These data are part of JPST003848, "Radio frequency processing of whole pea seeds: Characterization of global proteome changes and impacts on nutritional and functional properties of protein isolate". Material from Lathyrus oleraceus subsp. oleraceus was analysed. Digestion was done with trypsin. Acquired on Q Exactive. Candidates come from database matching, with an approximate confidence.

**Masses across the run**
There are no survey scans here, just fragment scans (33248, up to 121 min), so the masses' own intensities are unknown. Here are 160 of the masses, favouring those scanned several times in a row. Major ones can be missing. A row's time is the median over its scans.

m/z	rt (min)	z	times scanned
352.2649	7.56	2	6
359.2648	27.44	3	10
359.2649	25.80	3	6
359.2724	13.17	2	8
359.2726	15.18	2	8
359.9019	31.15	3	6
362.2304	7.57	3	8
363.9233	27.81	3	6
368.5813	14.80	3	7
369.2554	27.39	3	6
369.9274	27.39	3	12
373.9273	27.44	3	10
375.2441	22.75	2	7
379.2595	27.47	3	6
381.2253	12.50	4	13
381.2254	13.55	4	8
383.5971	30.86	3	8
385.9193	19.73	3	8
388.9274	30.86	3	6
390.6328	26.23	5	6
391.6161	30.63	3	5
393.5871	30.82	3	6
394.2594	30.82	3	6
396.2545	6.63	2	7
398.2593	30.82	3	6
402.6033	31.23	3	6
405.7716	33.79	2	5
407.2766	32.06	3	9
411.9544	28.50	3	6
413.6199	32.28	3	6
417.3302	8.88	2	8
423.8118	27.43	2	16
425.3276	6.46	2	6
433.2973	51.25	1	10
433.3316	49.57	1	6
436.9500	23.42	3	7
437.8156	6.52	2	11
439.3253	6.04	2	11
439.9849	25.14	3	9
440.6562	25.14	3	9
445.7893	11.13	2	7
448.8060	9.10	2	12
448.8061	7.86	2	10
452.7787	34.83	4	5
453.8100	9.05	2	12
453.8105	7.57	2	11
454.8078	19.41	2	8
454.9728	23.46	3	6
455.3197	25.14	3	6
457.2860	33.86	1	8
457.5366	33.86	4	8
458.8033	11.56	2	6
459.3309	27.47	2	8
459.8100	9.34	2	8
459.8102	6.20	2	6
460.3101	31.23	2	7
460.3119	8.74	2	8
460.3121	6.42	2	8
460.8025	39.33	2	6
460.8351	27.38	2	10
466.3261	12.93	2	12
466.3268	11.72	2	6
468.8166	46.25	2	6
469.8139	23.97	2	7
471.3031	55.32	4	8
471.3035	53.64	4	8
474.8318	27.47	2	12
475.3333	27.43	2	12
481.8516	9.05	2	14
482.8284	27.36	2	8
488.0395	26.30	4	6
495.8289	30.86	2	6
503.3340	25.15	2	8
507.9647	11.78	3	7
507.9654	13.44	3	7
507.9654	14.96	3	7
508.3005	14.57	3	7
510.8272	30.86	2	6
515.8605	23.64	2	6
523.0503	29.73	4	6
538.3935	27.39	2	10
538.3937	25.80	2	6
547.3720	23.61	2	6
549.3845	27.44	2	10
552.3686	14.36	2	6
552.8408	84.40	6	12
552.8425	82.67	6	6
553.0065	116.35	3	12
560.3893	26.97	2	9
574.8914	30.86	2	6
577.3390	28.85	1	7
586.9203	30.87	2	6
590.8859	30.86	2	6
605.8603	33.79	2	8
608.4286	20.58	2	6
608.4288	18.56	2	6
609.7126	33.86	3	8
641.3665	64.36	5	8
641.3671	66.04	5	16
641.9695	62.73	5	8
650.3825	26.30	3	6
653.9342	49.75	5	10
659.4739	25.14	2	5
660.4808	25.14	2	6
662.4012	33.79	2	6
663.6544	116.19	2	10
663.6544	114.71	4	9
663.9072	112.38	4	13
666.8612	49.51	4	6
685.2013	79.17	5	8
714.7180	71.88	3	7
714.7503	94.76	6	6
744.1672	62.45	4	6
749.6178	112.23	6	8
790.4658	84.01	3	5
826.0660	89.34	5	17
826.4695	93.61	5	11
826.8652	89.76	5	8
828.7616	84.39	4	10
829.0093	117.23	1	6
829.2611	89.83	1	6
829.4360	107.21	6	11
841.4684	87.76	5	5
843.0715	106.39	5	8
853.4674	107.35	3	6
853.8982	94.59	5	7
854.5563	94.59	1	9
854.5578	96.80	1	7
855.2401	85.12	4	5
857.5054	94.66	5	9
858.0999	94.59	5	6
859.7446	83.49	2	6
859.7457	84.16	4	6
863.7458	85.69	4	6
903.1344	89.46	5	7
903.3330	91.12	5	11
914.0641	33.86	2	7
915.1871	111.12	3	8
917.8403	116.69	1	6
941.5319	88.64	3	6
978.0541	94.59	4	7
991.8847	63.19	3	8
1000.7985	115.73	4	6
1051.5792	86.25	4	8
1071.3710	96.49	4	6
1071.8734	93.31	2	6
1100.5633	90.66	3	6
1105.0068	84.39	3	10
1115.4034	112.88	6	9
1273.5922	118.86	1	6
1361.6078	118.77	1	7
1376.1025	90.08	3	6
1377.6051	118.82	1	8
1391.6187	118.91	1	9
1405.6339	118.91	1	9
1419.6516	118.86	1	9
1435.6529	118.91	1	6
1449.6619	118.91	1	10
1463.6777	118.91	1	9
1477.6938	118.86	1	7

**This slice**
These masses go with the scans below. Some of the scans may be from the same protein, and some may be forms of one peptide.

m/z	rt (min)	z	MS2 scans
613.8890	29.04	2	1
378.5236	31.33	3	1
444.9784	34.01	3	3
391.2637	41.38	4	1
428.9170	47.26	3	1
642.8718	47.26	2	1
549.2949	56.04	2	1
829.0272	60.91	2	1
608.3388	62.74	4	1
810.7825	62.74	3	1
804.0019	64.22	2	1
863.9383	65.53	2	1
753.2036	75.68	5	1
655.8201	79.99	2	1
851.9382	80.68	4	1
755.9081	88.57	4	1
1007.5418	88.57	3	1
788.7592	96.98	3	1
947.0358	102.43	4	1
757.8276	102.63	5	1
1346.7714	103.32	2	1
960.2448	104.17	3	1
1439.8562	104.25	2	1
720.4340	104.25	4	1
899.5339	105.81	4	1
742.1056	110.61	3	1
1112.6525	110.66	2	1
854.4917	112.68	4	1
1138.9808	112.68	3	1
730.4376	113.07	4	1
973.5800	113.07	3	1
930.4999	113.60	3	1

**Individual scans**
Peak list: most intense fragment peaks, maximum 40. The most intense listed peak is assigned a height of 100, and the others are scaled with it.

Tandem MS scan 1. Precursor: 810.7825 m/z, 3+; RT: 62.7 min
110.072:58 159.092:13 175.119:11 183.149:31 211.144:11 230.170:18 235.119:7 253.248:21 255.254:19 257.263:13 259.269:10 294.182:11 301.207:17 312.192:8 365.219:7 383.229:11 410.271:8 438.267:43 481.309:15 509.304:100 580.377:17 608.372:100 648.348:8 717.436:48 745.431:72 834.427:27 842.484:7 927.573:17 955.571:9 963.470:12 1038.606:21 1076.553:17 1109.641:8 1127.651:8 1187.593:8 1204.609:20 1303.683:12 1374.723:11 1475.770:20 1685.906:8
Rank 1: (+229.16)-AHAVHPITAVQLEWSLWSR (confidence 99%)
Protein: NADP-dependent oxidoreductase domain-containing protein (KIW84_035721, A0A9D5B148)
Assigned peaks: {"509.30": "b3", "608.37": "b4", "745.43": "b5", "110.07": "Imm-H", "717.44": "a5", "438.27": "b2", "183.15": "PI-28 internal", "834.43": "y6", "1038.61": "b8-18", "1475.77": "y12", "1204.61": "y9", "230.17": "tag ion", "1076.55": "y8", "580.38": "a4", "927.57": "a7", "301.21": "b1", "481.31": "a3", "159.09": "Imm-W", "963.47": "y7", "1303.68": "y10", "175.12": "y1", "383.23": "PITA internal", "211.14": "PI internal", "1374.72": "y11", "294.18": "PIT-18 internal", "955.57": "b7", "410.27": "a2", "648.35": "y5", "1127.65": "b9", "1109.64": "b9-18", "1187.59": "y9-17", "312.19": "PIT internal", "1685.91": "y14", "842.48": "b6", "235.12": "HP internal"}

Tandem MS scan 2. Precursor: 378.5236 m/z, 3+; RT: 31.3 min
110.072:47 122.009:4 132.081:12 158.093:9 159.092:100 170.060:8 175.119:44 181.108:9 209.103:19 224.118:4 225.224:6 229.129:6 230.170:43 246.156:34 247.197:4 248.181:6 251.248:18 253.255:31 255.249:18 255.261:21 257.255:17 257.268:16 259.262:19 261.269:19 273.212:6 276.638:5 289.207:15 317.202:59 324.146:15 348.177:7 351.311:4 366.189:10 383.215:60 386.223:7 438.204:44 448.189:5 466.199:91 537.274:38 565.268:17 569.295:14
Rank 1: [+229.1629]-SC[+45.9877]VWHAR (confidence 90%)
Protein: Ran-binding protein 1 c (KIW84_012648, A0A9D5BI24)
Assigned peaks: {"159.09": "Imm-W", "466.20": "b2", "383.22": "y3", "317.20": "b1", "110.07": "Imm-H", "438.20": "a2", "175.12": "y1", "230.17": "tag ion", "537.27": "a3", "246.16": "y2", "209.10": "HA internal", "565.27": "b3", "324.15": "WH internal", "289.21": "a1", "569.30": "y4", "366.19": "y3-17", "158.09": "y1-17", "181.11": "HA-28 internal", "229.13": "y2-17", "448.19": "b2-18", "276.64": "y4-17^2"}

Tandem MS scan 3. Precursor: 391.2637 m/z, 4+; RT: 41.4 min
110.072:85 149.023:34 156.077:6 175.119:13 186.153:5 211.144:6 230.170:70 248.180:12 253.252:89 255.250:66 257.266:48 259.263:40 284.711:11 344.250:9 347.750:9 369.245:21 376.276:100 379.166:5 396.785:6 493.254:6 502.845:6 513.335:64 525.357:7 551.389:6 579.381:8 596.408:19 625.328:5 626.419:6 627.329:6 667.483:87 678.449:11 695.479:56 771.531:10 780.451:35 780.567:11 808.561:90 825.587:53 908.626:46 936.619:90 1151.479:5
Rank 1: (+229.16)-RPLVLQLHK(+229.16) (confidence 99%)
Protein: Dynamin-related protein 5A (KIW84_070718, A0A9D4ZTY5)
Assigned peaks: {"376.28": "y1", "936.62": "b6", "808.56": "b5", "667.48": "a4", "110.07": "Imm-H", "230.17": "tag ion", "513.34": "y2", "695.48": "b4", "908.63": "a6", "596.41": "b3", "678.45": "b4-17", "780.57": "a5", "579.38": "b3-17", "525.36": "b7^2", "626.42": "y3", "211.14": "PL internal"}

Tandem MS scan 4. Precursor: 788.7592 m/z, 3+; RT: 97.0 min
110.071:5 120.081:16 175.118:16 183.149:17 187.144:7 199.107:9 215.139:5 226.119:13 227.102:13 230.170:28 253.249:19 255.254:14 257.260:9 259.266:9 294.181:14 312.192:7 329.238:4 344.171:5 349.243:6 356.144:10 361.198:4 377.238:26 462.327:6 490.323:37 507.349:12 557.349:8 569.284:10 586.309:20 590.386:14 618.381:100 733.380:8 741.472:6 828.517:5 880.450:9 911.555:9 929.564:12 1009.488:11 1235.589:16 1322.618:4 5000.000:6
Rank 1: (+229.16)-FLQPITISPEEFFPQWR (confidence 99%)
Protein: AP-2 complex subunit alpha (KIW84_057146, A0A9D5AM43)
Assigned peaks: {"618.38": "b3", "490.32": "b2", "230.17": "tag ion", "377.24": "b1", "586.31": "y4", "120.08": "Imm-F", "1235.59": "y9", "175.12": "y1", "294.18": "PIT-18 internal", "590.39": "a3", "226.12": "QP internal", "227.10": "PE internal", "929.56": "b6", "1009.49": "y7", "356.14": "PEE internal", "569.28": "y4-17", "911.56": "b6-18", "199.11": "PE-28 internal", "880.45": "y6", "733.38": "y5", "312.19": "PIT internal", "187.14": "IT-28 internal", "349.24": "a1", "462.33": "a2", "215.14": "IT internal", "828.52": "b5", "344.17": "y2-17", "1322.62": "y10", "361.20": "y2"}

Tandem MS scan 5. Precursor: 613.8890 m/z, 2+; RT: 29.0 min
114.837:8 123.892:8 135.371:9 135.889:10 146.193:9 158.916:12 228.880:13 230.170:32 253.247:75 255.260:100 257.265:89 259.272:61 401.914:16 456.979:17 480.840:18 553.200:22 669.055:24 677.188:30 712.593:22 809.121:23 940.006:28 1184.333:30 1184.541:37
Rank 1: no reliable match

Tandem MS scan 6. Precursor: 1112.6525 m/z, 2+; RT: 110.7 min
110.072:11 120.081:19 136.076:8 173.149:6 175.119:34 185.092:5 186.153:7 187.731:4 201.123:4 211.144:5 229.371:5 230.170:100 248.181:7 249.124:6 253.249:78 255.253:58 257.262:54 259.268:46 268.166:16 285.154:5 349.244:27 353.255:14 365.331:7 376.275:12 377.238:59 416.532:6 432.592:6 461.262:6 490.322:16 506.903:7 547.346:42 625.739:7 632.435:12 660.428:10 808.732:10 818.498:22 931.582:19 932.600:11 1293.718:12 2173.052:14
Rank 1: (+229.16)-FIGITGLPLGIFTYVLDR (confidence 90%)
Protein: NADP-dependent oxidoreductase domain-containing protein (KIW84_072694, A0A9D4ZWC9)
Assigned peaks: {"230.17": "tag ion", "377.24": "b1", "547.35": "b3", "175.12": "y1", "349.24": "a1", "818.50": "b6", "931.58": "b7", "120.08": "Imm-F", "490.32": "b2", "268.17": "GLP internal", "1293.72": "y11", "632.44": "a4", "660.43": "b4", "136.08": "Imm-Y"}

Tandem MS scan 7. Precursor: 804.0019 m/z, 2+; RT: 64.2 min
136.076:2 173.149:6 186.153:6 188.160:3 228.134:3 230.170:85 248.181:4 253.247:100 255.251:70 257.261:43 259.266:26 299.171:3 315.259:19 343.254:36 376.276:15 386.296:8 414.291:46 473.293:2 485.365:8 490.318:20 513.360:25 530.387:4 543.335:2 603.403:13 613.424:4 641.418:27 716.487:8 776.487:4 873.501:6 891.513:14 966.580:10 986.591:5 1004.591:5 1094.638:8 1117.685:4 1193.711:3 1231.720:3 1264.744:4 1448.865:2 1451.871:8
Rank 1: (+229.16)-LAVQYSLLNK(+229.16) (confidence 99%)
Protein: NADP-dependent oxidoreductase domain-containing protein (KIW84_072694, A0A9D4ZWC9)
Assigned peaks: {"230.17": "tag ion", "414.29": "b2", "343.25": "b1", "641.42": "b4", "513.36": "b3", "490.32": "y2", "315.26": "a1", "376.28": "y1", "891.51": "b6", "603.40": "y3", "966.58": "y6", "485.37": "a3", "386.30": "a2", "1094.64": "y7", "716.49": "y4", "873.50": "b6-18", "1004.59": "b7", "986.59": "b7-18", "613.42": "a4", "1264.74": "y9", "1117.69": "b8", "228.13": "VQ internal", "1231.72": "b9", "299.17": "AVQ internal", "1193.71": "y8", "473.29": "y2-17", "136.08": "Imm-Y"}

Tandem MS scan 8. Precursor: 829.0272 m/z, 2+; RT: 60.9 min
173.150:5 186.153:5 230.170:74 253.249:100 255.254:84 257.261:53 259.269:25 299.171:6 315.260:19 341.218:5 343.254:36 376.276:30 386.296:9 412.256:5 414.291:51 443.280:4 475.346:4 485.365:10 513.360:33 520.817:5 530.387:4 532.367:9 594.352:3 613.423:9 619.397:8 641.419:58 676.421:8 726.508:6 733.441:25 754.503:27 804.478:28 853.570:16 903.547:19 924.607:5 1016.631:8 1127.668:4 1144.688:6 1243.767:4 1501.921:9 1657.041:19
Rank 1: (+229.16)-LAVQLVAGGSGVK(+229.16) (confidence 99%)
Protein: D-3-phosphoglycerate dehydrogenase (KIW84_065891, A0A9D4WGM7)
Assigned peaks: {"230.17": "tag ion", "641.42": "b4", "414.29": "b2", "343.25": "b1", "513.36": "b3", "376.28": "y1", "804.48": "y7", "754.50": "b5", "733.44": "y6", "1657.04": "prec", "315.26": "a1", "903.55": "y8", "853.57": "b6", "485.37": "a3", "532.37": "y3", "613.42": "a4", "386.30": "a2", "1016.63": "y9", "619.40": "y4", "676.42": "y5", "299.17": "AVQ internal", "1144.69": "y10", "726.51": "a5", "341.22": "VQL internal", "924.61": "b7", "412.26": "AVQL internal", "475.35": "y2", "1243.77": "y11", "1127.67": "y10-17"}

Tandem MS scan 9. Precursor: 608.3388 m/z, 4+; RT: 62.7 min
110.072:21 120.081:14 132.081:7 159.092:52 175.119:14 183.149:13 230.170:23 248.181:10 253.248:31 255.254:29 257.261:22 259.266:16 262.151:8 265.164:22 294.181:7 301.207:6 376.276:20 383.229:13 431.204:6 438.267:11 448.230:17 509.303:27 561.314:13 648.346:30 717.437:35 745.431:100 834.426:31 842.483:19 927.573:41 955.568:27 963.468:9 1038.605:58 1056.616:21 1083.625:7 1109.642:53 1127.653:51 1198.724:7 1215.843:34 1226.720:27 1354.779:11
Same neutral mass as scan 1, in a different charge state and at about the same time. Shared peaks include that scan's b5, b6, b7, b9, y1, y5, y6 and y7.
Rank 1: (+229.16)-AHAVHPITAVQLEWSLWSR (confidence 99%)
Protein: NADP-dependent oxidoreductase domain-containing protein (KIW84_035721, A0A9D5B148)
Assigned peaks: {"745.43": "b5", "1038.61": "b8-18", "1109.64": "b9-18", "159.09": "Imm-W", "1127.65": "b9", "927.57": "a7", "717.44": "a5", "834.43": "y6", "648.35": "y5", "1226.72": "b10", "955.57": "b7", "509.30": "b3", "230.17": "tag ion", "110.07": "Imm-H", "1056.62": "b8", "842.48": "b6", "448.23": "y3", "175.12": "y1", "561.31": "y4", "383.23": "PITA internal", "1354.78": "b11", "438.27": "b2", "963.47": "y7", "262.15": "y2", "1198.72": "a10", "431.20": "y3-17", "301.21": "b1"}

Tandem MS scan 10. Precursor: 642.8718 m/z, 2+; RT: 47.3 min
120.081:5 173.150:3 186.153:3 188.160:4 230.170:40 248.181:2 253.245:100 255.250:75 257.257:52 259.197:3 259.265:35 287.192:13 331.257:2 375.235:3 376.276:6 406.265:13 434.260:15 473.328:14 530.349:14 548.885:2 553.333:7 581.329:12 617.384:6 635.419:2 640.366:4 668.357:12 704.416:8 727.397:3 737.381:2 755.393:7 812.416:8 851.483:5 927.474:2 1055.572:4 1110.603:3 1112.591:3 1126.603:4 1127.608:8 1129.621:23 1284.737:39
Rank 1: (+229.16)-GFFSSGPK(+229.16) (confidence 99%)
Protein: NADP-dependent oxidoreductase domain-containing protein (KIW84_035721, A0A9D5B148)
Assigned peaks: {"230.17": "tag ion", "1284.74": "prec", "434.26": "b2", "473.33": "y2", "530.35": "y3", "406.27": "a2", "287.19": "b1", "668.36": "b4", "581.33": "b3", "812.42": "b6", "704.42": "y5", "553.33": "a3", "755.39": "b5", "617.38": "y4", "376.28": "y1", "120.08": "Imm-F", "851.48": "y6", "640.37": "a4", "727.40": "a5", "259.20": "a1", "737.38": "b5-18"}

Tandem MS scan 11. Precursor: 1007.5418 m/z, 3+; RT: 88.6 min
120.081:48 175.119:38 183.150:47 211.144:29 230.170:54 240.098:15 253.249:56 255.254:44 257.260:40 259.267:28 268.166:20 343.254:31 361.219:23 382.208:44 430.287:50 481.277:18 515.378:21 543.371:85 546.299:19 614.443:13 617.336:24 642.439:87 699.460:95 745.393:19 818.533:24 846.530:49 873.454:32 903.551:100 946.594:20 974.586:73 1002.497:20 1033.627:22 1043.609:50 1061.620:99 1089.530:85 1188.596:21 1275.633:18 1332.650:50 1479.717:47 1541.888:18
Rank 1: (+229.16)-LSLVGFGASPLGNVFGSVSEQQANASVR (confidence 99%)
Protein: NADP-dependent oxidoreductase domain-containing protein (KIW84_072694, A0A9D4ZWC9)
Assigned peaks: {"903.55": "b7", "1061.62": "b9", "699.46": "b5", "642.44": "b4", "543.37": "b3", "1089.53": "y10", "974.59": "b8", "230.17": "tag ion", "1332.65": "y13", "1043.61": "b9-18", "430.29": "b2", "846.53": "b6", "120.08": "Imm-F", "183.15": "PL-28 internal", "1479.72": "y14", "382.21": "PLGN internal", "175.12": "y1", "873.45": "y8", "343.25": "b1", "211.14": "PL internal", "818.53": "a6", "617.34": "y6", "361.22": "y3", "1033.63": "a9", "515.38": "a3", "1188.60": "y11", "946.59": "a8", "268.17": "PLG internal", "1002.50": "y9", "745.39": "y7", "546.30": "y5", "1541.89": "b14", "481.28": "PLGNV internal", "1275.63": "y12", "614.44": "a4"}

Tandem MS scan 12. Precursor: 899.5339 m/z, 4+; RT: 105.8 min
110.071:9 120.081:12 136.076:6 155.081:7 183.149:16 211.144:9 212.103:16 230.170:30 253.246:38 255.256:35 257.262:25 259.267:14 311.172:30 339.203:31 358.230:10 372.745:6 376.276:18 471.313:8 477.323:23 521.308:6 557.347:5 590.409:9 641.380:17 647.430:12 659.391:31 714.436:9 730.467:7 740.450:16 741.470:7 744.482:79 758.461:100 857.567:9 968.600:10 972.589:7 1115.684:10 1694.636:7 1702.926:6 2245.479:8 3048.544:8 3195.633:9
Rank 1: (+229.16)-QISTVPIQLSIYSPNVVNLTLIDLPGLTK(+229.16) (confidence 90%)
Protein: Dynamin-related protein 5A (KIW84_070718, A0A9D4ZTY5)
Assigned peaks: {"758.46": "b5", "744.48": "y5", "339.20": "PIQ internal", "659.39": "b4", "311.17": "PNV internal", "230.17": "tag ion", "477.32": "y2", "376.28": "y1", "641.38": "b4-18", "183.15": "PI-28 internal", "740.45": "b5-18", "212.10": "PN internal", "647.43": "y4", "968.60": "b7", "358.23": "b1", "857.57": "y6", "590.41": "y3", "211.14": "PI internal", "471.31": "b2", "972.59": "y7", "730.47": "a5", "155.08": "PG internal", "372.75": "y5^2", "136.08": "Imm-Y"}

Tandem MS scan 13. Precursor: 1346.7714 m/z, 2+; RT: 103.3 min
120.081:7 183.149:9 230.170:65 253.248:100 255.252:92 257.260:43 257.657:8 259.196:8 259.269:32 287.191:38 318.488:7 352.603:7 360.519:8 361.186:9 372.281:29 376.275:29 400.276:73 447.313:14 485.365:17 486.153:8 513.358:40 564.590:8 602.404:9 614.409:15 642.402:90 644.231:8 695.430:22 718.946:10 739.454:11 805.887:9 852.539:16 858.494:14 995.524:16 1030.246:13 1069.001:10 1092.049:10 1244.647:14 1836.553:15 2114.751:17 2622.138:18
Rank 1: (+229.16)-GLIEPISSVFVNLVNADFTAK(+229.16) (confidence 99%)
Protein: D-3-phosphoglycerate dehydrogenase (KIW84_065891, A0A9D4WGM7)
Assigned peaks: {"642.40": "b4", "400.28": "b2", "230.17": "tag ion", "513.36": "b3", "287.19": "b1", "372.28": "a2", "376.28": "y1", "695.43": "y4", "485.37": "a3", "852.54": "b6", "614.41": "a4", "447.31": "y2", "739.45": "b5", "361.19": "FVN internal", "259.20": "a1", "120.08": "Imm-F"}

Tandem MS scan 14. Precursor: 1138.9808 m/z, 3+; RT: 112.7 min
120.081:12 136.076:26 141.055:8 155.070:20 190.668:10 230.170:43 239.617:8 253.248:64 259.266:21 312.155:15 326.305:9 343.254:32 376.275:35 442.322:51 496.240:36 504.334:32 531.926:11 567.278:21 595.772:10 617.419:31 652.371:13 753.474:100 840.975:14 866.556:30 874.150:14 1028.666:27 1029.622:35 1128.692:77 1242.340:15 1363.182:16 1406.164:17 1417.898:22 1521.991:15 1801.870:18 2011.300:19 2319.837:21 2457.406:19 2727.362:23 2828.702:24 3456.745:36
Rank 1: [+229.1629]-IVPVDIYVPGC[+45.9877]PPTAEALLYGLLQLQK[+229.1629] (confidence 90%)
Protein: NADH:ubiquinone oxidoreductase-like 20kDa subunit domain-containing protein (KIW84_051285, A0A9D4WLS1)
Assigned peaks: {"753.47": "b5", "1128.69": "b8", "442.32": "b2", "230.17": "tag ion", "496.24": "PPTAE internal", "1029.62": "b7", "376.28": "y1", "504.33": "y2", "343.25": "b1", "617.42": "y3", "866.56": "b6", "1028.67": "y7", "136.08": "Imm-Y", "1417.90": "y10", "567.28": "PPTAEA internal", "312.16": "PVD internal"}

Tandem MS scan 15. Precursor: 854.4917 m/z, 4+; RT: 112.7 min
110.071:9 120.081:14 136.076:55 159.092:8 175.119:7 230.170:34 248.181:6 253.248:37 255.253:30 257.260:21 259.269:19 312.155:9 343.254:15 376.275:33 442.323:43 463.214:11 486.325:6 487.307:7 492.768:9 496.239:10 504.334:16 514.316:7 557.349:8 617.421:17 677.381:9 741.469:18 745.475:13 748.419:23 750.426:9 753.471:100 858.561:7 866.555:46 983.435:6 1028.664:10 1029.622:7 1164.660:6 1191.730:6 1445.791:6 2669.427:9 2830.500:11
Same neutral mass as scan 14, in a different charge state and at about the same time. Shared peaks include scan 14's b2, b5, b6, b7, y1, y2, y3 and y7.
Rank 1: [+229.1629]-IVPVDIYVPGC[+45.9877]PPTAEALLYGLLQLQK[+229.1629] (confidence 90%)
Protein: NADH:ubiquinone oxidoreductase-like 20kDa subunit domain-containing protein (KIW84_051285, A0A9D4WLS1)
Assigned peaks: {"753.47": "b5", "136.08": "Imm-Y", "866.56": "b6", "442.32": "b2", "230.17": "tag ion", "376.28": "y1", "617.42": "y3", "504.33": "y2", "343.25": "b1", "745.48": "y4", "1028.66": "y7", "496.24": "PPTAE internal", "312.16": "PVD internal", "1029.62": "b7", "858.56": "y5", "487.31": "y2-17", "1191.73": "y8", "486.33": "y6^2"}

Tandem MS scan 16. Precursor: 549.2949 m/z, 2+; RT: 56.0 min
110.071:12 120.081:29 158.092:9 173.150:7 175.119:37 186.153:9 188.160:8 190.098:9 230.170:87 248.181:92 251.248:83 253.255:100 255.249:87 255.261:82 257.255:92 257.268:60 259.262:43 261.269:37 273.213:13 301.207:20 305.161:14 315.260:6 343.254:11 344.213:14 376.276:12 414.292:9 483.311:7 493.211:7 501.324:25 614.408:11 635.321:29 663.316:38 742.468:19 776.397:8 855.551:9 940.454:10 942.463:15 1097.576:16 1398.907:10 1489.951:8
Rank 1: [+229.1629]-NC[+45.9877]GIIFR (confidence 90%)
Protein: Fumarylacetoacetase (KIW84_014811, A0A9D5BNZ5)
Assigned peaks: {"230.17": "tag ion", "663.32": "b4", "175.12": "y1", "635.32": "a4", "120.08": "Imm-F", "1097.58": "prec", "305.16": "y2-17", "344.21": "b1", "158.09": "y1-17", "776.40": "b5", "493.21": "b2"}

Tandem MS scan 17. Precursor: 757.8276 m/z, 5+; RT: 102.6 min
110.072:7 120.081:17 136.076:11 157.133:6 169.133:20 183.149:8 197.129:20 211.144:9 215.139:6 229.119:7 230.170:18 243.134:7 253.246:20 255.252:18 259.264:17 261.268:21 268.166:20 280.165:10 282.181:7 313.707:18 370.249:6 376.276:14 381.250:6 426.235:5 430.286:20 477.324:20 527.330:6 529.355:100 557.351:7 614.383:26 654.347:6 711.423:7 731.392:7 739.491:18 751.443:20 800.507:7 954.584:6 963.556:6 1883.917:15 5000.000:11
Rank 1: (+229.16)-SLVPLSQVELLLPVAIGDYSDFFTSLHHTK(+229.16) (confidence 90%)
Protein: Fumarylacetoacetase (KIW84_014811, A0A9D5BNZ5)
Assigned peaks: {"529.36": "b3", "614.38": "y3", "268.17": "PVA internal", "169.13": "VP-28 internal", "430.29": "b2", "751.44": "y4", "477.32": "y2", "197.13": "VP internal", "230.17": "tag ion", "739.49": "b5", "120.08": "Imm-F", "1883.92": "y14", "376.28": "y1", "136.08": "Imm-Y", "211.14": "PL internal", "183.15": "PL-28 internal", "243.13": "EL internal", "229.12": "VE internal", "731.39": "y10^2", "110.07": "Imm-H", "215.14": "EL-28 internal", "654.35": "PLSQVE internal", "954.58": "b7", "381.25": "LPVA internal", "426.24": "PLSQ internal"}

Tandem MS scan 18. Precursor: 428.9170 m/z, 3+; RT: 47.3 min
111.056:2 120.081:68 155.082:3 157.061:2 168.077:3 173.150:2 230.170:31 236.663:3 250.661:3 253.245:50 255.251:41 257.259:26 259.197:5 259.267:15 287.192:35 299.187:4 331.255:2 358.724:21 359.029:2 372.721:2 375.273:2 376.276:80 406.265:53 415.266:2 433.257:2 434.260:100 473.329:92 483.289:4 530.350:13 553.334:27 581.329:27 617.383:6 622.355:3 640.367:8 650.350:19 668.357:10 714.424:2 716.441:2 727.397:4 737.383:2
The same neutral mass as scan 10, at another charge and at about the same time. The peaks in common include scan 10's b1, b2, b3, b4, y1, y2, y3 and y4.
Rank 1: (+229.16)-GFFSSGPK(+229.16) (confidence 99%)
Protein: NADP-dependent oxidoreductase domain-containing protein (KIW84_035721, A0A9D5B148)
Assigned peaks: {"434.26": "b2", "473.33": "y2", "376.28": "y1", "120.08": "Imm-F", "406.27": "a2", "287.19": "b1", "230.17": "tag ion", "581.33": "b3", "553.33": "a3", "650.35": "b4-18", "530.35": "y3", "668.36": "b4", "640.37": "a4", "617.38": "y4", "259.20": "a1", "155.08": "GP internal", "737.38": "b5-18"}

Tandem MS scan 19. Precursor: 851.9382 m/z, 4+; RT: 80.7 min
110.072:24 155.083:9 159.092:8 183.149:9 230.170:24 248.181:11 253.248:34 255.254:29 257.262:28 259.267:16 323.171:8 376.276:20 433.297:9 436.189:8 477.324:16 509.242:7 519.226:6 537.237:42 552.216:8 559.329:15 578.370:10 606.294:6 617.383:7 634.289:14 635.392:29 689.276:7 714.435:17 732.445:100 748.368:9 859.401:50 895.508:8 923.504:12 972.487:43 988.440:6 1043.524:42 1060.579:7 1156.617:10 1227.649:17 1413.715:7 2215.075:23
Rank 1: [+229.1629]-GC[+45.9877]TPPQLALAWLHHQGNDVC[+45.9877]PIPGTTK[+229.1629] (confidence 90%)
Protein: NADP-dependent oxidoreductase domain-containing protein (KIW84_035721, A0A9D5B148)
Assigned peaks: {"732.45": "y5", "859.40": "b6", "972.49": "b7", "537.24": "b3", "1043.52": "b8", "635.39": "y4", "230.17": "tag ion", "110.07": "Imm-H", "2215.08": "b18", "376.28": "y1", "1227.65": "b10", "714.44": "y5-18", "477.32": "y2", "634.29": "b4", "578.37": "y3", "1156.62": "b9", "155.08": "PG internal", "323.17": "PPQ internal", "159.09": "Imm-W", "436.19": "b2", "509.24": "a3", "1413.72": "b11", "617.38": "y4-18", "519.23": "b3-18", "606.29": "a4"}

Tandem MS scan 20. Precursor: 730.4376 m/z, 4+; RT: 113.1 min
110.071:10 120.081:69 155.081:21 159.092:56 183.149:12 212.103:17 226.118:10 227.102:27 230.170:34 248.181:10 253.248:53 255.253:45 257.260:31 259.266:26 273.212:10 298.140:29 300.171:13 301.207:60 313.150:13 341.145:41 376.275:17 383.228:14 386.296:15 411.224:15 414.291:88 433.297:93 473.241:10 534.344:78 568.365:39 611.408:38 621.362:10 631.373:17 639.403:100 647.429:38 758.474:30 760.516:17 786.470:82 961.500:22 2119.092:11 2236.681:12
Rank 1: (+229.16)-ALPGAFPGGEPLPEAILWLLLTGK(+229.16) (confidence 90%)
Protein: Citrate synthase (KIW84_013593, A0A9D5GYC5)
Assigned peaks: {"639.40": "b5", "433.30": "y2", "414.29": "b2", "786.47": "b6", "534.34": "y3", "120.08": "Imm-F", "301.21": "b1", "159.09": "Imm-W", "341.15": "PGGE internal", "568.37": "b4", "611.41": "a5", "647.43": "y4", "230.17": "tag ion", "758.47": "a6", "298.14": "PEA internal", "227.10": "EP internal", "155.08": "PG internal", "376.28": "y1", "760.52": "y5", "212.10": "PGG internal", "386.30": "a2", "411.22": "LPEA internal", "300.17": "LW internal", "273.21": "a1", "226.12": "PGA internal", "621.36": "PLPEAI internal"}

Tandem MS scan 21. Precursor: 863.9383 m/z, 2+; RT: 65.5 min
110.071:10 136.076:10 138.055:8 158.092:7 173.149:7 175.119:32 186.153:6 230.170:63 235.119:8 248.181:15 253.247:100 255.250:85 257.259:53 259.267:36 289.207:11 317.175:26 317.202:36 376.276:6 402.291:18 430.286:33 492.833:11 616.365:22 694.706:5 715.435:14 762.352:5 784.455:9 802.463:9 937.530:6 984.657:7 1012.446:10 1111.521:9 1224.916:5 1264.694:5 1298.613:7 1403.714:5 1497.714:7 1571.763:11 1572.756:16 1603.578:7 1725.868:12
Rank 1: (+229.16)-SIWVSYWSQADR (confidence 99%)
Protein: Catalase (P25890)
Assigned peaks: {"230.17": "tag ion", "317.20": "b1", "430.29": "b2", "175.12": "y1", "616.37": "b3", "402.29": "a2", "715.44": "b4", "289.21": "a1", "136.08": "Imm-Y", "1012.45": "y8", "1111.52": "y9", "802.46": "b5", "784.46": "b5-18", "158.09": "y1-17", "762.35": "y6"}

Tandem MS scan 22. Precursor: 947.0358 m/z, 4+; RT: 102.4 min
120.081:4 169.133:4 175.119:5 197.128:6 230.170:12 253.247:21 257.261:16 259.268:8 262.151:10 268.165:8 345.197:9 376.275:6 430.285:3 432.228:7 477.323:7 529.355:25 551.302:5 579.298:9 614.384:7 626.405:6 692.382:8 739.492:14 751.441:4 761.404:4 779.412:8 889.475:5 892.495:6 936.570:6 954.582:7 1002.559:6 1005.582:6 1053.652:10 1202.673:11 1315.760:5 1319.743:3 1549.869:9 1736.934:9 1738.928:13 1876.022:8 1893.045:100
Same neutral mass as scan 17, in a different charge state and at about the same time. Shared peaks include that scan's b2, b3, b5, b7, y1, y2, y3 and y4.
Rank 1: (+229.16)-SLVPLSQVELLLPVAIGDYSDFFTSLHHTK(+229.16) (confidence 90%)
Protein: Fumarylacetoacetase (KIW84_014811, A0A9D5BNZ5)
Assigned peaks: {"1893.05": "prec^2", "529.36": "b3", "739.49": "b5", "230.17": "tag ion", "1053.65": "b8", "268.17": "PVA internal", "954.58": "b7", "614.38": "y3", "477.32": "y2", "936.57": "b7-18", "376.28": "y1", "626.41": "b4", "751.44": "y4", "120.08": "Imm-F", "430.29": "b2"}
Probable co-eluting peptide: (+229.16)-DSFLSLLSNLIAESR, charge 2, m/z 947.53; its peaks: y1 175.12, y2 262.15, b2 432.23, b3 579.30, b4 692.38, b5 779.41, y8 889.48, b6 892.50, y9 1002.56, b7 1005.58, y11 1202.67, y12 1315.76, b10 1319.74

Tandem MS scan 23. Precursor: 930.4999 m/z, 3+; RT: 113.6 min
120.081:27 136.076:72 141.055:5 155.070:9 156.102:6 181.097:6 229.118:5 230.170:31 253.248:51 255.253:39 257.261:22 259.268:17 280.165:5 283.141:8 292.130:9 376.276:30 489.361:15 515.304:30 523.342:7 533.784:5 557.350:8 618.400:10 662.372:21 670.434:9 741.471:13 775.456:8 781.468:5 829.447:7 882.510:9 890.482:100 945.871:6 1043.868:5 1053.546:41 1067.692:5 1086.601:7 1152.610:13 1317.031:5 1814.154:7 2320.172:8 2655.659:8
Rank 1: (+229.16)-GLDFIDYVYQIFGFTYELK(+229.16) (confidence 99%)
Protein: threonine--tRNA ligase (KIW84_023212, A0A9D5B665)
Assigned peaks: {"890.48": "b6", "136.08": "Imm-Y", "1053.55": "b7", "230.17": "tag ion", "515.30": "b3", "376.28": "y1", "120.08": "Imm-F", "662.37": "b4", "489.36": "y2", "1152.61": "b8", "618.40": "y3", "882.51": "y5", "292.13": "YQ internal", "775.46": "b5", "1086.60": "y7", "229.12": "LD internal", "781.47": "y4"}

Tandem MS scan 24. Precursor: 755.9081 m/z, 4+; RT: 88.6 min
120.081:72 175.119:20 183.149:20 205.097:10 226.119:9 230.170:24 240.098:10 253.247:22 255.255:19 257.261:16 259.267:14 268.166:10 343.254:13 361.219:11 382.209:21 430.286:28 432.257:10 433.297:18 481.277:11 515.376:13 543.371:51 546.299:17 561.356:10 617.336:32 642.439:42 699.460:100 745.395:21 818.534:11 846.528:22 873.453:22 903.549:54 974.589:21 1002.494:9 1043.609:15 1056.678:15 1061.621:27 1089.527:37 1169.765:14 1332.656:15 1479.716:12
The same neutral mass as scan 11, in a different charge state and at about the same time. Recurring here: that scan's y5, y6, y7, y8, y9, y10, y13 and y14.
Rank 1: (+229.16)-LSLVGFGASPLGNVFGSVSEQQANASVR (confidence 99%)
Protein: NADP-dependent oxidoreductase domain-containing protein (KIW84_072694, A0A9D4ZWC9)
Assigned peaks: {"699.46": "b5", "120.08": "Imm-F", "903.55": "b7", "543.37": "b3", "642.44": "b4", "1089.53": "y10", "617.34": "y6", "430.29": "b2", "1061.62": "b9", "230.17": "tag ion", "873.45": "y8", "846.53": "b6", "745.40": "y7", "382.21": "PLGN internal", "974.59": "b8", "175.12": "y1", "546.30": "y5", "1332.66": "y13", "1043.61": "b9-18", "343.25": "b1", "515.38": "a3", "1479.72": "y14", "818.53": "a6", "361.22": "y3", "481.28": "PLGNV internal", "205.10": "GF internal", "268.17": "PLG internal", "432.26": "y4", "1002.49": "y9"}

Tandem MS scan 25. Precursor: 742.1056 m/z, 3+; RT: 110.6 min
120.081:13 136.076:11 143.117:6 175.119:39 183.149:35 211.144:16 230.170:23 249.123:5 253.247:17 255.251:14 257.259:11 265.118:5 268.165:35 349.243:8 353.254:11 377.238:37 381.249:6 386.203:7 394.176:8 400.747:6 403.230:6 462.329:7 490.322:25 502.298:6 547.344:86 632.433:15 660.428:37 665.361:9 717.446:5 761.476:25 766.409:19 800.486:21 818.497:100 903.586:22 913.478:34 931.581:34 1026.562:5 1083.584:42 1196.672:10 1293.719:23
Same neutral mass as scan 6, at another charge and at about the same time. Recurring here: that scan's b1, b2, b3, b4, b6, b7, y1 and y11.
Rank 1: (+229.16)-FIGITGLPLGIFTYVLDR (confidence 99%)
Protein: NADP-dependent oxidoreductase domain-containing protein (KIW84_072694, A0A9D4ZWC9)
Assigned peaks: {"818.50": "b6", "547.34": "b3", "1083.58": "y9", "175.12": "y1", "377.24": "b1", "660.43": "b4", "268.17": "GLP internal", "183.15": "LP-28 internal", "913.48": "y7", "931.58": "b7", "490.32": "b2", "761.48": "b5", "230.17": "tag ion", "1293.72": "y11", "903.59": "a7", "800.49": "b6-18", "766.41": "y6", "211.14": "LP internal", "632.43": "a4", "120.08": "Imm-F", "136.08": "Imm-Y", "1196.67": "y10", "665.36": "y5", "349.24": "a1", "462.33": "a2", "386.20": "y3-17", "502.30": "y4", "403.23": "y3", "381.25": "GLPL internal", "265.12": "TY internal", "1026.56": "y8", "249.12": "FT internal"}

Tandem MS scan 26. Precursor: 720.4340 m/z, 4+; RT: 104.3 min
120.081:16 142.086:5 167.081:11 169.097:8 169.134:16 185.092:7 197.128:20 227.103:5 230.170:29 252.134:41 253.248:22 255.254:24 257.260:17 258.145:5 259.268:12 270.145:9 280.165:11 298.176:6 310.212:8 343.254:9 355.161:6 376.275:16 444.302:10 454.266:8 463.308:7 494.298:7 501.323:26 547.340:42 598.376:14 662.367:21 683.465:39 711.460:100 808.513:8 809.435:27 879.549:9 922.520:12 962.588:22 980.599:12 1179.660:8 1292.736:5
Rank 1: (+229.16)-LTGPLPATLPSLPVISGIIFDGNK(+229.16) (confidence 99%)
Protein: Leucine-rich repeat-containing N-terminal plant-type domain-containing protein (KIW84_072468, A0A9D4VMD1)
Assigned peaks: {"711.46": "b5", "547.34": "y3", "252.13": "PAT-18 internal", "683.47": "a5", "230.17": "tag ion", "809.44": "y5", "501.32": "b3", "962.59": "b8-18", "662.37": "y4", "197.13": "PV internal", "169.13": "PV-28 internal", "376.28": "y1", "120.08": "Imm-F", "598.38": "b4", "922.52": "y6", "980.60": "b8", "280.17": "LPS-18 internal", "167.08": "PS-18 internal", "444.30": "b2", "879.55": "b7", "343.25": "b1", "270.15": "PAT internal", "169.10": "PA internal", "808.51": "b6", "310.21": "LPV internal", "454.27": "PVISG internal", "1179.66": "y9", "185.09": "PS internal", "494.30": "PSLPV internal", "298.18": "LPS internal", "1292.74": "y10", "258.15": "ISG internal"}

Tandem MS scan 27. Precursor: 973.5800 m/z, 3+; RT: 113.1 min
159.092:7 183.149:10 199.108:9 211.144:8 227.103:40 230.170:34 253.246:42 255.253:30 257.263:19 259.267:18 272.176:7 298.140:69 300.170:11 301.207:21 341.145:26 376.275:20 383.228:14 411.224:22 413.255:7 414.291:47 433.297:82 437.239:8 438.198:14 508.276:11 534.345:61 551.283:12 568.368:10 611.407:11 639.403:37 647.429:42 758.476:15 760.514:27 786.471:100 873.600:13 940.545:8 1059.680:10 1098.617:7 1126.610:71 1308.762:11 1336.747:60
The same neutral mass as scan 20, at another charge and at about the same time. Recurring here: that scan's b4, b5, b6, y1, y2, y3, y4 and y5.
Rank 1: (+229.16)-ALPGAFPGGEPLPEAILWLLLTGK(+229.16) (confidence 99%)
Protein: Citrate synthase (KIW84_013593, A0A9D5GYC5)
Assigned peaks: {"786.47": "b6", "433.30": "y2", "1126.61": "b10", "298.14": "PEA internal", "534.35": "y3", "1336.75": "b12", "414.29": "b2", "647.43": "y4", "227.10": "EP internal", "639.40": "b5", "230.17": "tag ion", "760.51": "y5", "341.15": "PGGE internal", "411.22": "LPEA internal", "301.21": "b1", "376.28": "y1", "758.48": "a6", "438.20": "PGGEP internal", "873.60": "y6", "551.28": "PGGEPL internal", "300.17": "LW internal", "611.41": "a5", "508.28": "PLPEA internal", "568.37": "b4", "183.15": "LP-28 internal", "1059.68": "y7", "199.11": "EP-28 internal", "437.24": "EPLP internal", "211.14": "LP internal", "940.55": "b8", "159.09": "Imm-W", "1098.62": "a10", "272.18": "LW-28 internal", "413.26": "ILW internal"}

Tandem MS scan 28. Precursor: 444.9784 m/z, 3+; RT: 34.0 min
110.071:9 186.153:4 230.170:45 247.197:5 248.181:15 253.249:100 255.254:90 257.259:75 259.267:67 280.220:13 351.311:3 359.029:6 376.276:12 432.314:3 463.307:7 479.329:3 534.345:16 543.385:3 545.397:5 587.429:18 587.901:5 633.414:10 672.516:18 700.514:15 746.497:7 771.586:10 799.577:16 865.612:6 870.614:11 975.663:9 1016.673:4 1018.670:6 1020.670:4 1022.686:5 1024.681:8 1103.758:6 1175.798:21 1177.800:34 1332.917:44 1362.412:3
Rank 1: unknown

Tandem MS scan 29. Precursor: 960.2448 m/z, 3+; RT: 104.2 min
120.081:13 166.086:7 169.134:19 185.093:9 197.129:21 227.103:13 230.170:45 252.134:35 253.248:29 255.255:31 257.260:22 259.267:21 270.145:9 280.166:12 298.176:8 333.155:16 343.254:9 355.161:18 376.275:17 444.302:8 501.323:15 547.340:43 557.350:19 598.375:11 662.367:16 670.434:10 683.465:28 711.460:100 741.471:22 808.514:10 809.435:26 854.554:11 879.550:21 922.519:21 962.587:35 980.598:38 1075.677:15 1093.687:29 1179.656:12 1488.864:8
The same neutral mass as scan 26, at another charge and at about the same time. The peaks in common include scan 26's b7, b8, y1, y3, y4, y5, y6 and y9.
Rank 1: (+229.16)-LTGPLPATLPSLPVISGIIFDGNK(+229.16) (confidence 99%)
Protein: Leucine-rich repeat-containing N-terminal plant-type domain-containing protein (KIW84_072468, A0A9D4VMD1)
Assigned peaks: {"711.46": "b5", "230.17": "tag ion", "547.34": "y3", "980.60": "b8", "252.13": "PAT-18 internal", "962.59": "b8-18", "1093.69": "b9", "683.47": "a5", "809.44": "y5", "879.55": "b7", "197.13": "PV internal", "922.52": "y6", "169.13": "PV-28 internal", "376.28": "y1", "662.37": "y4", "501.32": "b3", "1075.68": "b9-18", "120.08": "Imm-F", "280.17": "LPS-18 internal", "1179.66": "y9", "598.38": "b4", "808.51": "b6", "185.09": "PS internal", "343.25": "b1", "270.15": "PAT internal", "444.30": "b2", "1488.86": "y12", "298.18": "LPS internal"}

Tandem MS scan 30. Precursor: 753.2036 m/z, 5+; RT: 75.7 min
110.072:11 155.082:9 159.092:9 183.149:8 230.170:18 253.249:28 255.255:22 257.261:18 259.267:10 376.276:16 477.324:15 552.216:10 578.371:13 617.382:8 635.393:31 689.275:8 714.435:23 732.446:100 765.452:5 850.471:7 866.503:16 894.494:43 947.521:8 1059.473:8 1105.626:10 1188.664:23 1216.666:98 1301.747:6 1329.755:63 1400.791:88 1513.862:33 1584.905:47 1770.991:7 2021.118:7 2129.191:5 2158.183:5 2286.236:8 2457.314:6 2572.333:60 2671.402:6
Against scan 19, this peptide measures about 357.26 Da heavier. Shared peaks include that scan's y1, y2, y3, y4 and y5. Shifted by that mass: that scan's b3 to 894.49 (b4 here), b6 to 1216.67 (b7 here), b8 to 1400.79 (b9 here), b9 to 1513.86 (b10 here), b10 to 1584.91 (b11 here).
Rank 1: [+229.1629]-K[+229.1629]GC[+45.9877]TPPQLALAWLHHQGNDVC[+45.9877]PIPGTTK[+229.1629] (confidence 90%)
Protein: NADP-dependent oxidoreductase domain-containing protein (KIW84_035721, A0A9D5B148)
Assigned peaks: {"732.45": "y5", "1216.67": "b7", "1400.79": "b9", "2572.33": "b19", "1584.91": "b11", "894.49": "b4", "1513.86": "b10", "635.39": "y4", "714.44": "y5-18", "1188.66": "a7", "230.17": "tag ion", "376.28": "y1", "866.50": "a4", "477.32": "y2", "578.37": "y3", "110.07": "Imm-H", "159.09": "Imm-W", "155.08": "PG internal", "617.38": "y4-18", "2286.24": "b16", "2021.12": "b14", "1770.99": "b12", "2671.40": "b20", "2457.31": "b18", "2158.18": "b15", "765.45": "a3"}

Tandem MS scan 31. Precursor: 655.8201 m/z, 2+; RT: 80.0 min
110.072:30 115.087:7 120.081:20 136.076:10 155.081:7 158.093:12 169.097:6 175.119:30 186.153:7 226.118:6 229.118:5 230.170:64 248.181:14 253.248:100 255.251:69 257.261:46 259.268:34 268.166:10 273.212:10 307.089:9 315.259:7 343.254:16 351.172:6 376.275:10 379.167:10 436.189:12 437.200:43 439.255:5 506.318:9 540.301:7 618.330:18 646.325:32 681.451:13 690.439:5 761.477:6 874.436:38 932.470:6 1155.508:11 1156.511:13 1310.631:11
Rank 1: [+229.1629]-C[+45.9877]GPLIDLC[+45.9877]R (confidence 90%)
Protein: threonine--tRNA ligase (KIW84_023212, A0A9D5B665)
Assigned peaks: {"230.17": "tag ion", "437.20": "y3", "874.44": "b6", "646.33": "b4", "175.12": "y1", "618.33": "a4", "436.19": "b2", "158.09": "y1-17", "1310.63": "prec", "268.17": "GPL internal", "379.17": "b1", "307.09": "y2-17", "351.17": "a1", "932.47": "y8", "439.26": "PLID internal"}

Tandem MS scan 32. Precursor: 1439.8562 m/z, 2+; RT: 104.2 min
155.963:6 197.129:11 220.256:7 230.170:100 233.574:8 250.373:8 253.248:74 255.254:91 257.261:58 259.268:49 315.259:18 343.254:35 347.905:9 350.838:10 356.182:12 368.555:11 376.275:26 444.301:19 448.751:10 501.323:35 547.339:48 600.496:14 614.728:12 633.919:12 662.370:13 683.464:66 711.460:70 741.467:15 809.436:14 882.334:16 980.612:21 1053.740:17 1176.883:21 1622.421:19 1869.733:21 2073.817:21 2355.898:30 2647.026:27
Same neutral mass as scan 26, at another charge and at about the same time. The peaks in common include scan 26's b1, b2, b3, b5, y1, y3, y4 and y5.
Rank 1: (+229.16)-LTGPLPATLPSLPVISGIIFDGNK(+229.16) (confidence 90%)
Protein: Leucine-rich repeat-containing N-terminal plant-type domain-containing protein (KIW84_072468, A0A9D4VMD1)
Assigned peaks: {"230.17": "tag ion", "711.46": "b5", "683.46": "a5", "547.34": "y3", "343.25": "b1", "501.32": "b3", "376.28": "y1", "444.30": "b2", "315.26": "a1", "809.44": "y5", "662.37": "y4"}

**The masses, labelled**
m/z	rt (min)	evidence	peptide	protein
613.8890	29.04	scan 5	unlabelled	-
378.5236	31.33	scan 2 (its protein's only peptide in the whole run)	[+229.1629]-SC[+45.9877]VWHAR	Ran-binding protein 1 c (A0A9D5BI24) (rests on one peptide)
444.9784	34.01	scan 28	unlabelled	-
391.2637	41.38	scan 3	(+229.16)-RPLVLQLHK(+229.16)	Dynamin-related protein 5A (A0A9D4ZTY5)
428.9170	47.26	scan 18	(+229.16)-GFFSSGPK(+229.16)	NADP-dependent oxidoreductase domain-containing protein (A0A9D5B148)
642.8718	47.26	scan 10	(+229.16)-GFFSSGPK(+229.16)	NADP-dependent oxidoreductase domain-containing protein (A0A9D5B148)
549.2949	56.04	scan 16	[+229.1629]-NC[+45.9877]GIIFR	Fumarylacetoacetase (A0A9D5BNZ5)
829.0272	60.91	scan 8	(+229.16)-LAVQLVAGGSGVK(+229.16)	D-3-phosphoglycerate dehydrogenase (A0A9D4WGM7)
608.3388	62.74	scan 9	(+229.16)-AHAVHPITAVQLEWSLWSR	NADP-dependent oxidoreductase domain-containing protein (A0A9D5B148)
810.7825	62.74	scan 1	(+229.16)-AHAVHPITAVQLEWSLWSR	NADP-dependent oxidoreductase domain-containing protein (A0A9D5B148)
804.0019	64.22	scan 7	(+229.16)-LAVQYSLLNK(+229.16)	NADP-dependent oxidoreductase domain-containing protein (A0A9D4ZWC9)
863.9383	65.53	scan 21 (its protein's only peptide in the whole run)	(+229.16)-SIWVSYWSQADR	Catalase (P25890) (rests on one peptide)
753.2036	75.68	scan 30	[+229.1629]-K[+229.1629]GC[+45.9877]TPPQLALAWLHHQGNDVC[+45.9877]PIPGTTK[+229.1629]	NADP-dependent oxidoreductase domain-containing protein (A0A9D5B148)
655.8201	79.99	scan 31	[+229.1629]-C[+45.9877]GPLIDLC[+45.9877]R	threonine--tRNA ligase (A0A9D5B665)
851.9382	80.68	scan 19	[+229.1629]-GC[+45.9877]TPPQLALAWLHHQGNDVC[+45.9877]PIPGTTK[+229.1629]	NADP-dependent oxidoreductase domain-containing protein (A0A9D5B148)
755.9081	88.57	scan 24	(+229.16)-LSLVGFGASPLGNVFGSVSEQQANASVR	NADP-dependent oxidoreductase domain-containing protein (A0A9D4ZWC9)
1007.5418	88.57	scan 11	(+229.16)-LSLVGFGASPLGNVFGSVSEQQANASVR	NADP-dependent oxidoreductase domain-containing protein (A0A9D4ZWC9)
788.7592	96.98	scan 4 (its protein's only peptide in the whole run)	(+229.16)-FLQPITISPEEFFPQWR	AP-2 complex subunit alpha (A0A9D5AM43) (rests on one peptide)
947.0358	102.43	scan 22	(+229.16)-SLVPLSQVELLLPVAIGDYSDFFTSLHHTK(+229.16)	Fumarylacetoacetase (A0A9D5BNZ5)
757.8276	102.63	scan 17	(+229.16)-SLVPLSQVELLLPVAIGDYSDFFTSLHHTK(+229.16)	Fumarylacetoacetase (A0A9D5BNZ5)
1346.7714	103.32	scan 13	(+229.16)-GLIEPISSVFVNLVNADFTAK(+229.16)	D-3-phosphoglycerate dehydrogenase (A0A9D4WGM7)
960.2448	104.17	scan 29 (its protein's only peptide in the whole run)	(+229.16)-LTGPLPATLPSLPVISGIIFDGNK(+229.16)	Leucine-rich repeat-containing N-terminal plant-type domain-containing protein (A0A9D4VMD1) (rests on one peptide)
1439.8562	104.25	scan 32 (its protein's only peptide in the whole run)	(+229.16)-LTGPLPATLPSLPVISGIIFDGNK(+229.16)	Leucine-rich repeat-containing N-terminal plant-type domain-containing protein (A0A9D4VMD1) (rests on one peptide)
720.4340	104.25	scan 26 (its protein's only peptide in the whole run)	(+229.16)-LTGPLPATLPSLPVISGIIFDGNK(+229.16)	Leucine-rich repeat-containing N-terminal plant-type domain-containing protein (A0A9D4VMD1) (rests on one peptide)
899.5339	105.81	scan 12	(+229.16)-QISTVPIQLSIYSPNVVNLTLIDLPGLTK(+229.16)	Dynamin-related protein 5A (A0A9D4ZTY5)
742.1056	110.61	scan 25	(+229.16)-FIGITGLPLGIFTYVLDR	NADP-dependent oxidoreductase domain-containing protein (A0A9D4ZWC9)
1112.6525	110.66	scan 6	(+229.16)-FIGITGLPLGIFTYVLDR	NADP-dependent oxidoreductase domain-containing protein (A0A9D4ZWC9)
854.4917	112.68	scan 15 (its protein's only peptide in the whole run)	[+229.1629]-IVPVDIYVPGC[+45.9877]PPTAEALLYGLLQLQK[+229.1629]	NADH:ubiquinone oxidoreductase-like 20kDa subunit domain-containing protein (A0A9D4WLS1) (rests on one peptide)
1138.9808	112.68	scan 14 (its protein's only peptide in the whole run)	[+229.1629]-IVPVDIYVPGC[+45.9877]PPTAEALLYGLLQLQK[+229.1629]	NADH:ubiquinone oxidoreductase-like 20kDa subunit domain-containing protein (A0A9D4WLS1) (rests on one peptide)
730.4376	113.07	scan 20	(+229.16)-ALPGAFPGGEPLPEAILWLLLTGK(+229.16)	Citrate synthase (A0A9D5GYC5)
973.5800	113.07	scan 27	(+229.16)-ALPGAFPGGEPLPEAILWLLLTGK(+229.16)	Citrate synthase (A0A9D5GYC5)
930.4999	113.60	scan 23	(+229.16)-GLDFIDYVYQIFGFTYELK(+229.16)	threonine--tRNA ligase (A0A9D5B665)

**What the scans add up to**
- Scans 1, 9, 10, 18, 19 and 30: 4 peptides of NADP-dependent oxidoreductase domain-containing protein (KIW84_035721, A0A9D5B148). These scans cover residues 247-265, 291-298 and 337-364 of its 420 residues.
- Scans 3 and 12: 2 peptides of Dynamin-related protein 5A (KIW84_070718, A0A9D4ZTY5). These scans cover residues 70-78 and 120-148 of its 610 residues.
- Scans 6, 7, 11, 24 and 25: 3 peptides of NADP-dependent oxidoreductase domain-containing protein (KIW84_072694, A0A9D4ZWC9). These scans cover residues 16-43, 153-170 and 253-262 of its 317 residues.
- Scans 8 and 13: 2 peptides of D-3-phosphoglycerate dehydrogenase (KIW84_065891, A0A9D4WGM7). These scans cover residues 387-399 and 426-446 of its 592 residues.
- Scans 16, 17 and 22: 2 peptides of Fumarylacetoacetase (KIW84_014811, A0A9D5BNZ5). These scans cover residues 111-147 of its 421 residues.
- Scans 23 and 31: 2 peptides of threonine--tRNA ligase (KIW84_023212, A0A9D5B665). These scans cover residues 247-255 and 472-490 of its 708 residues.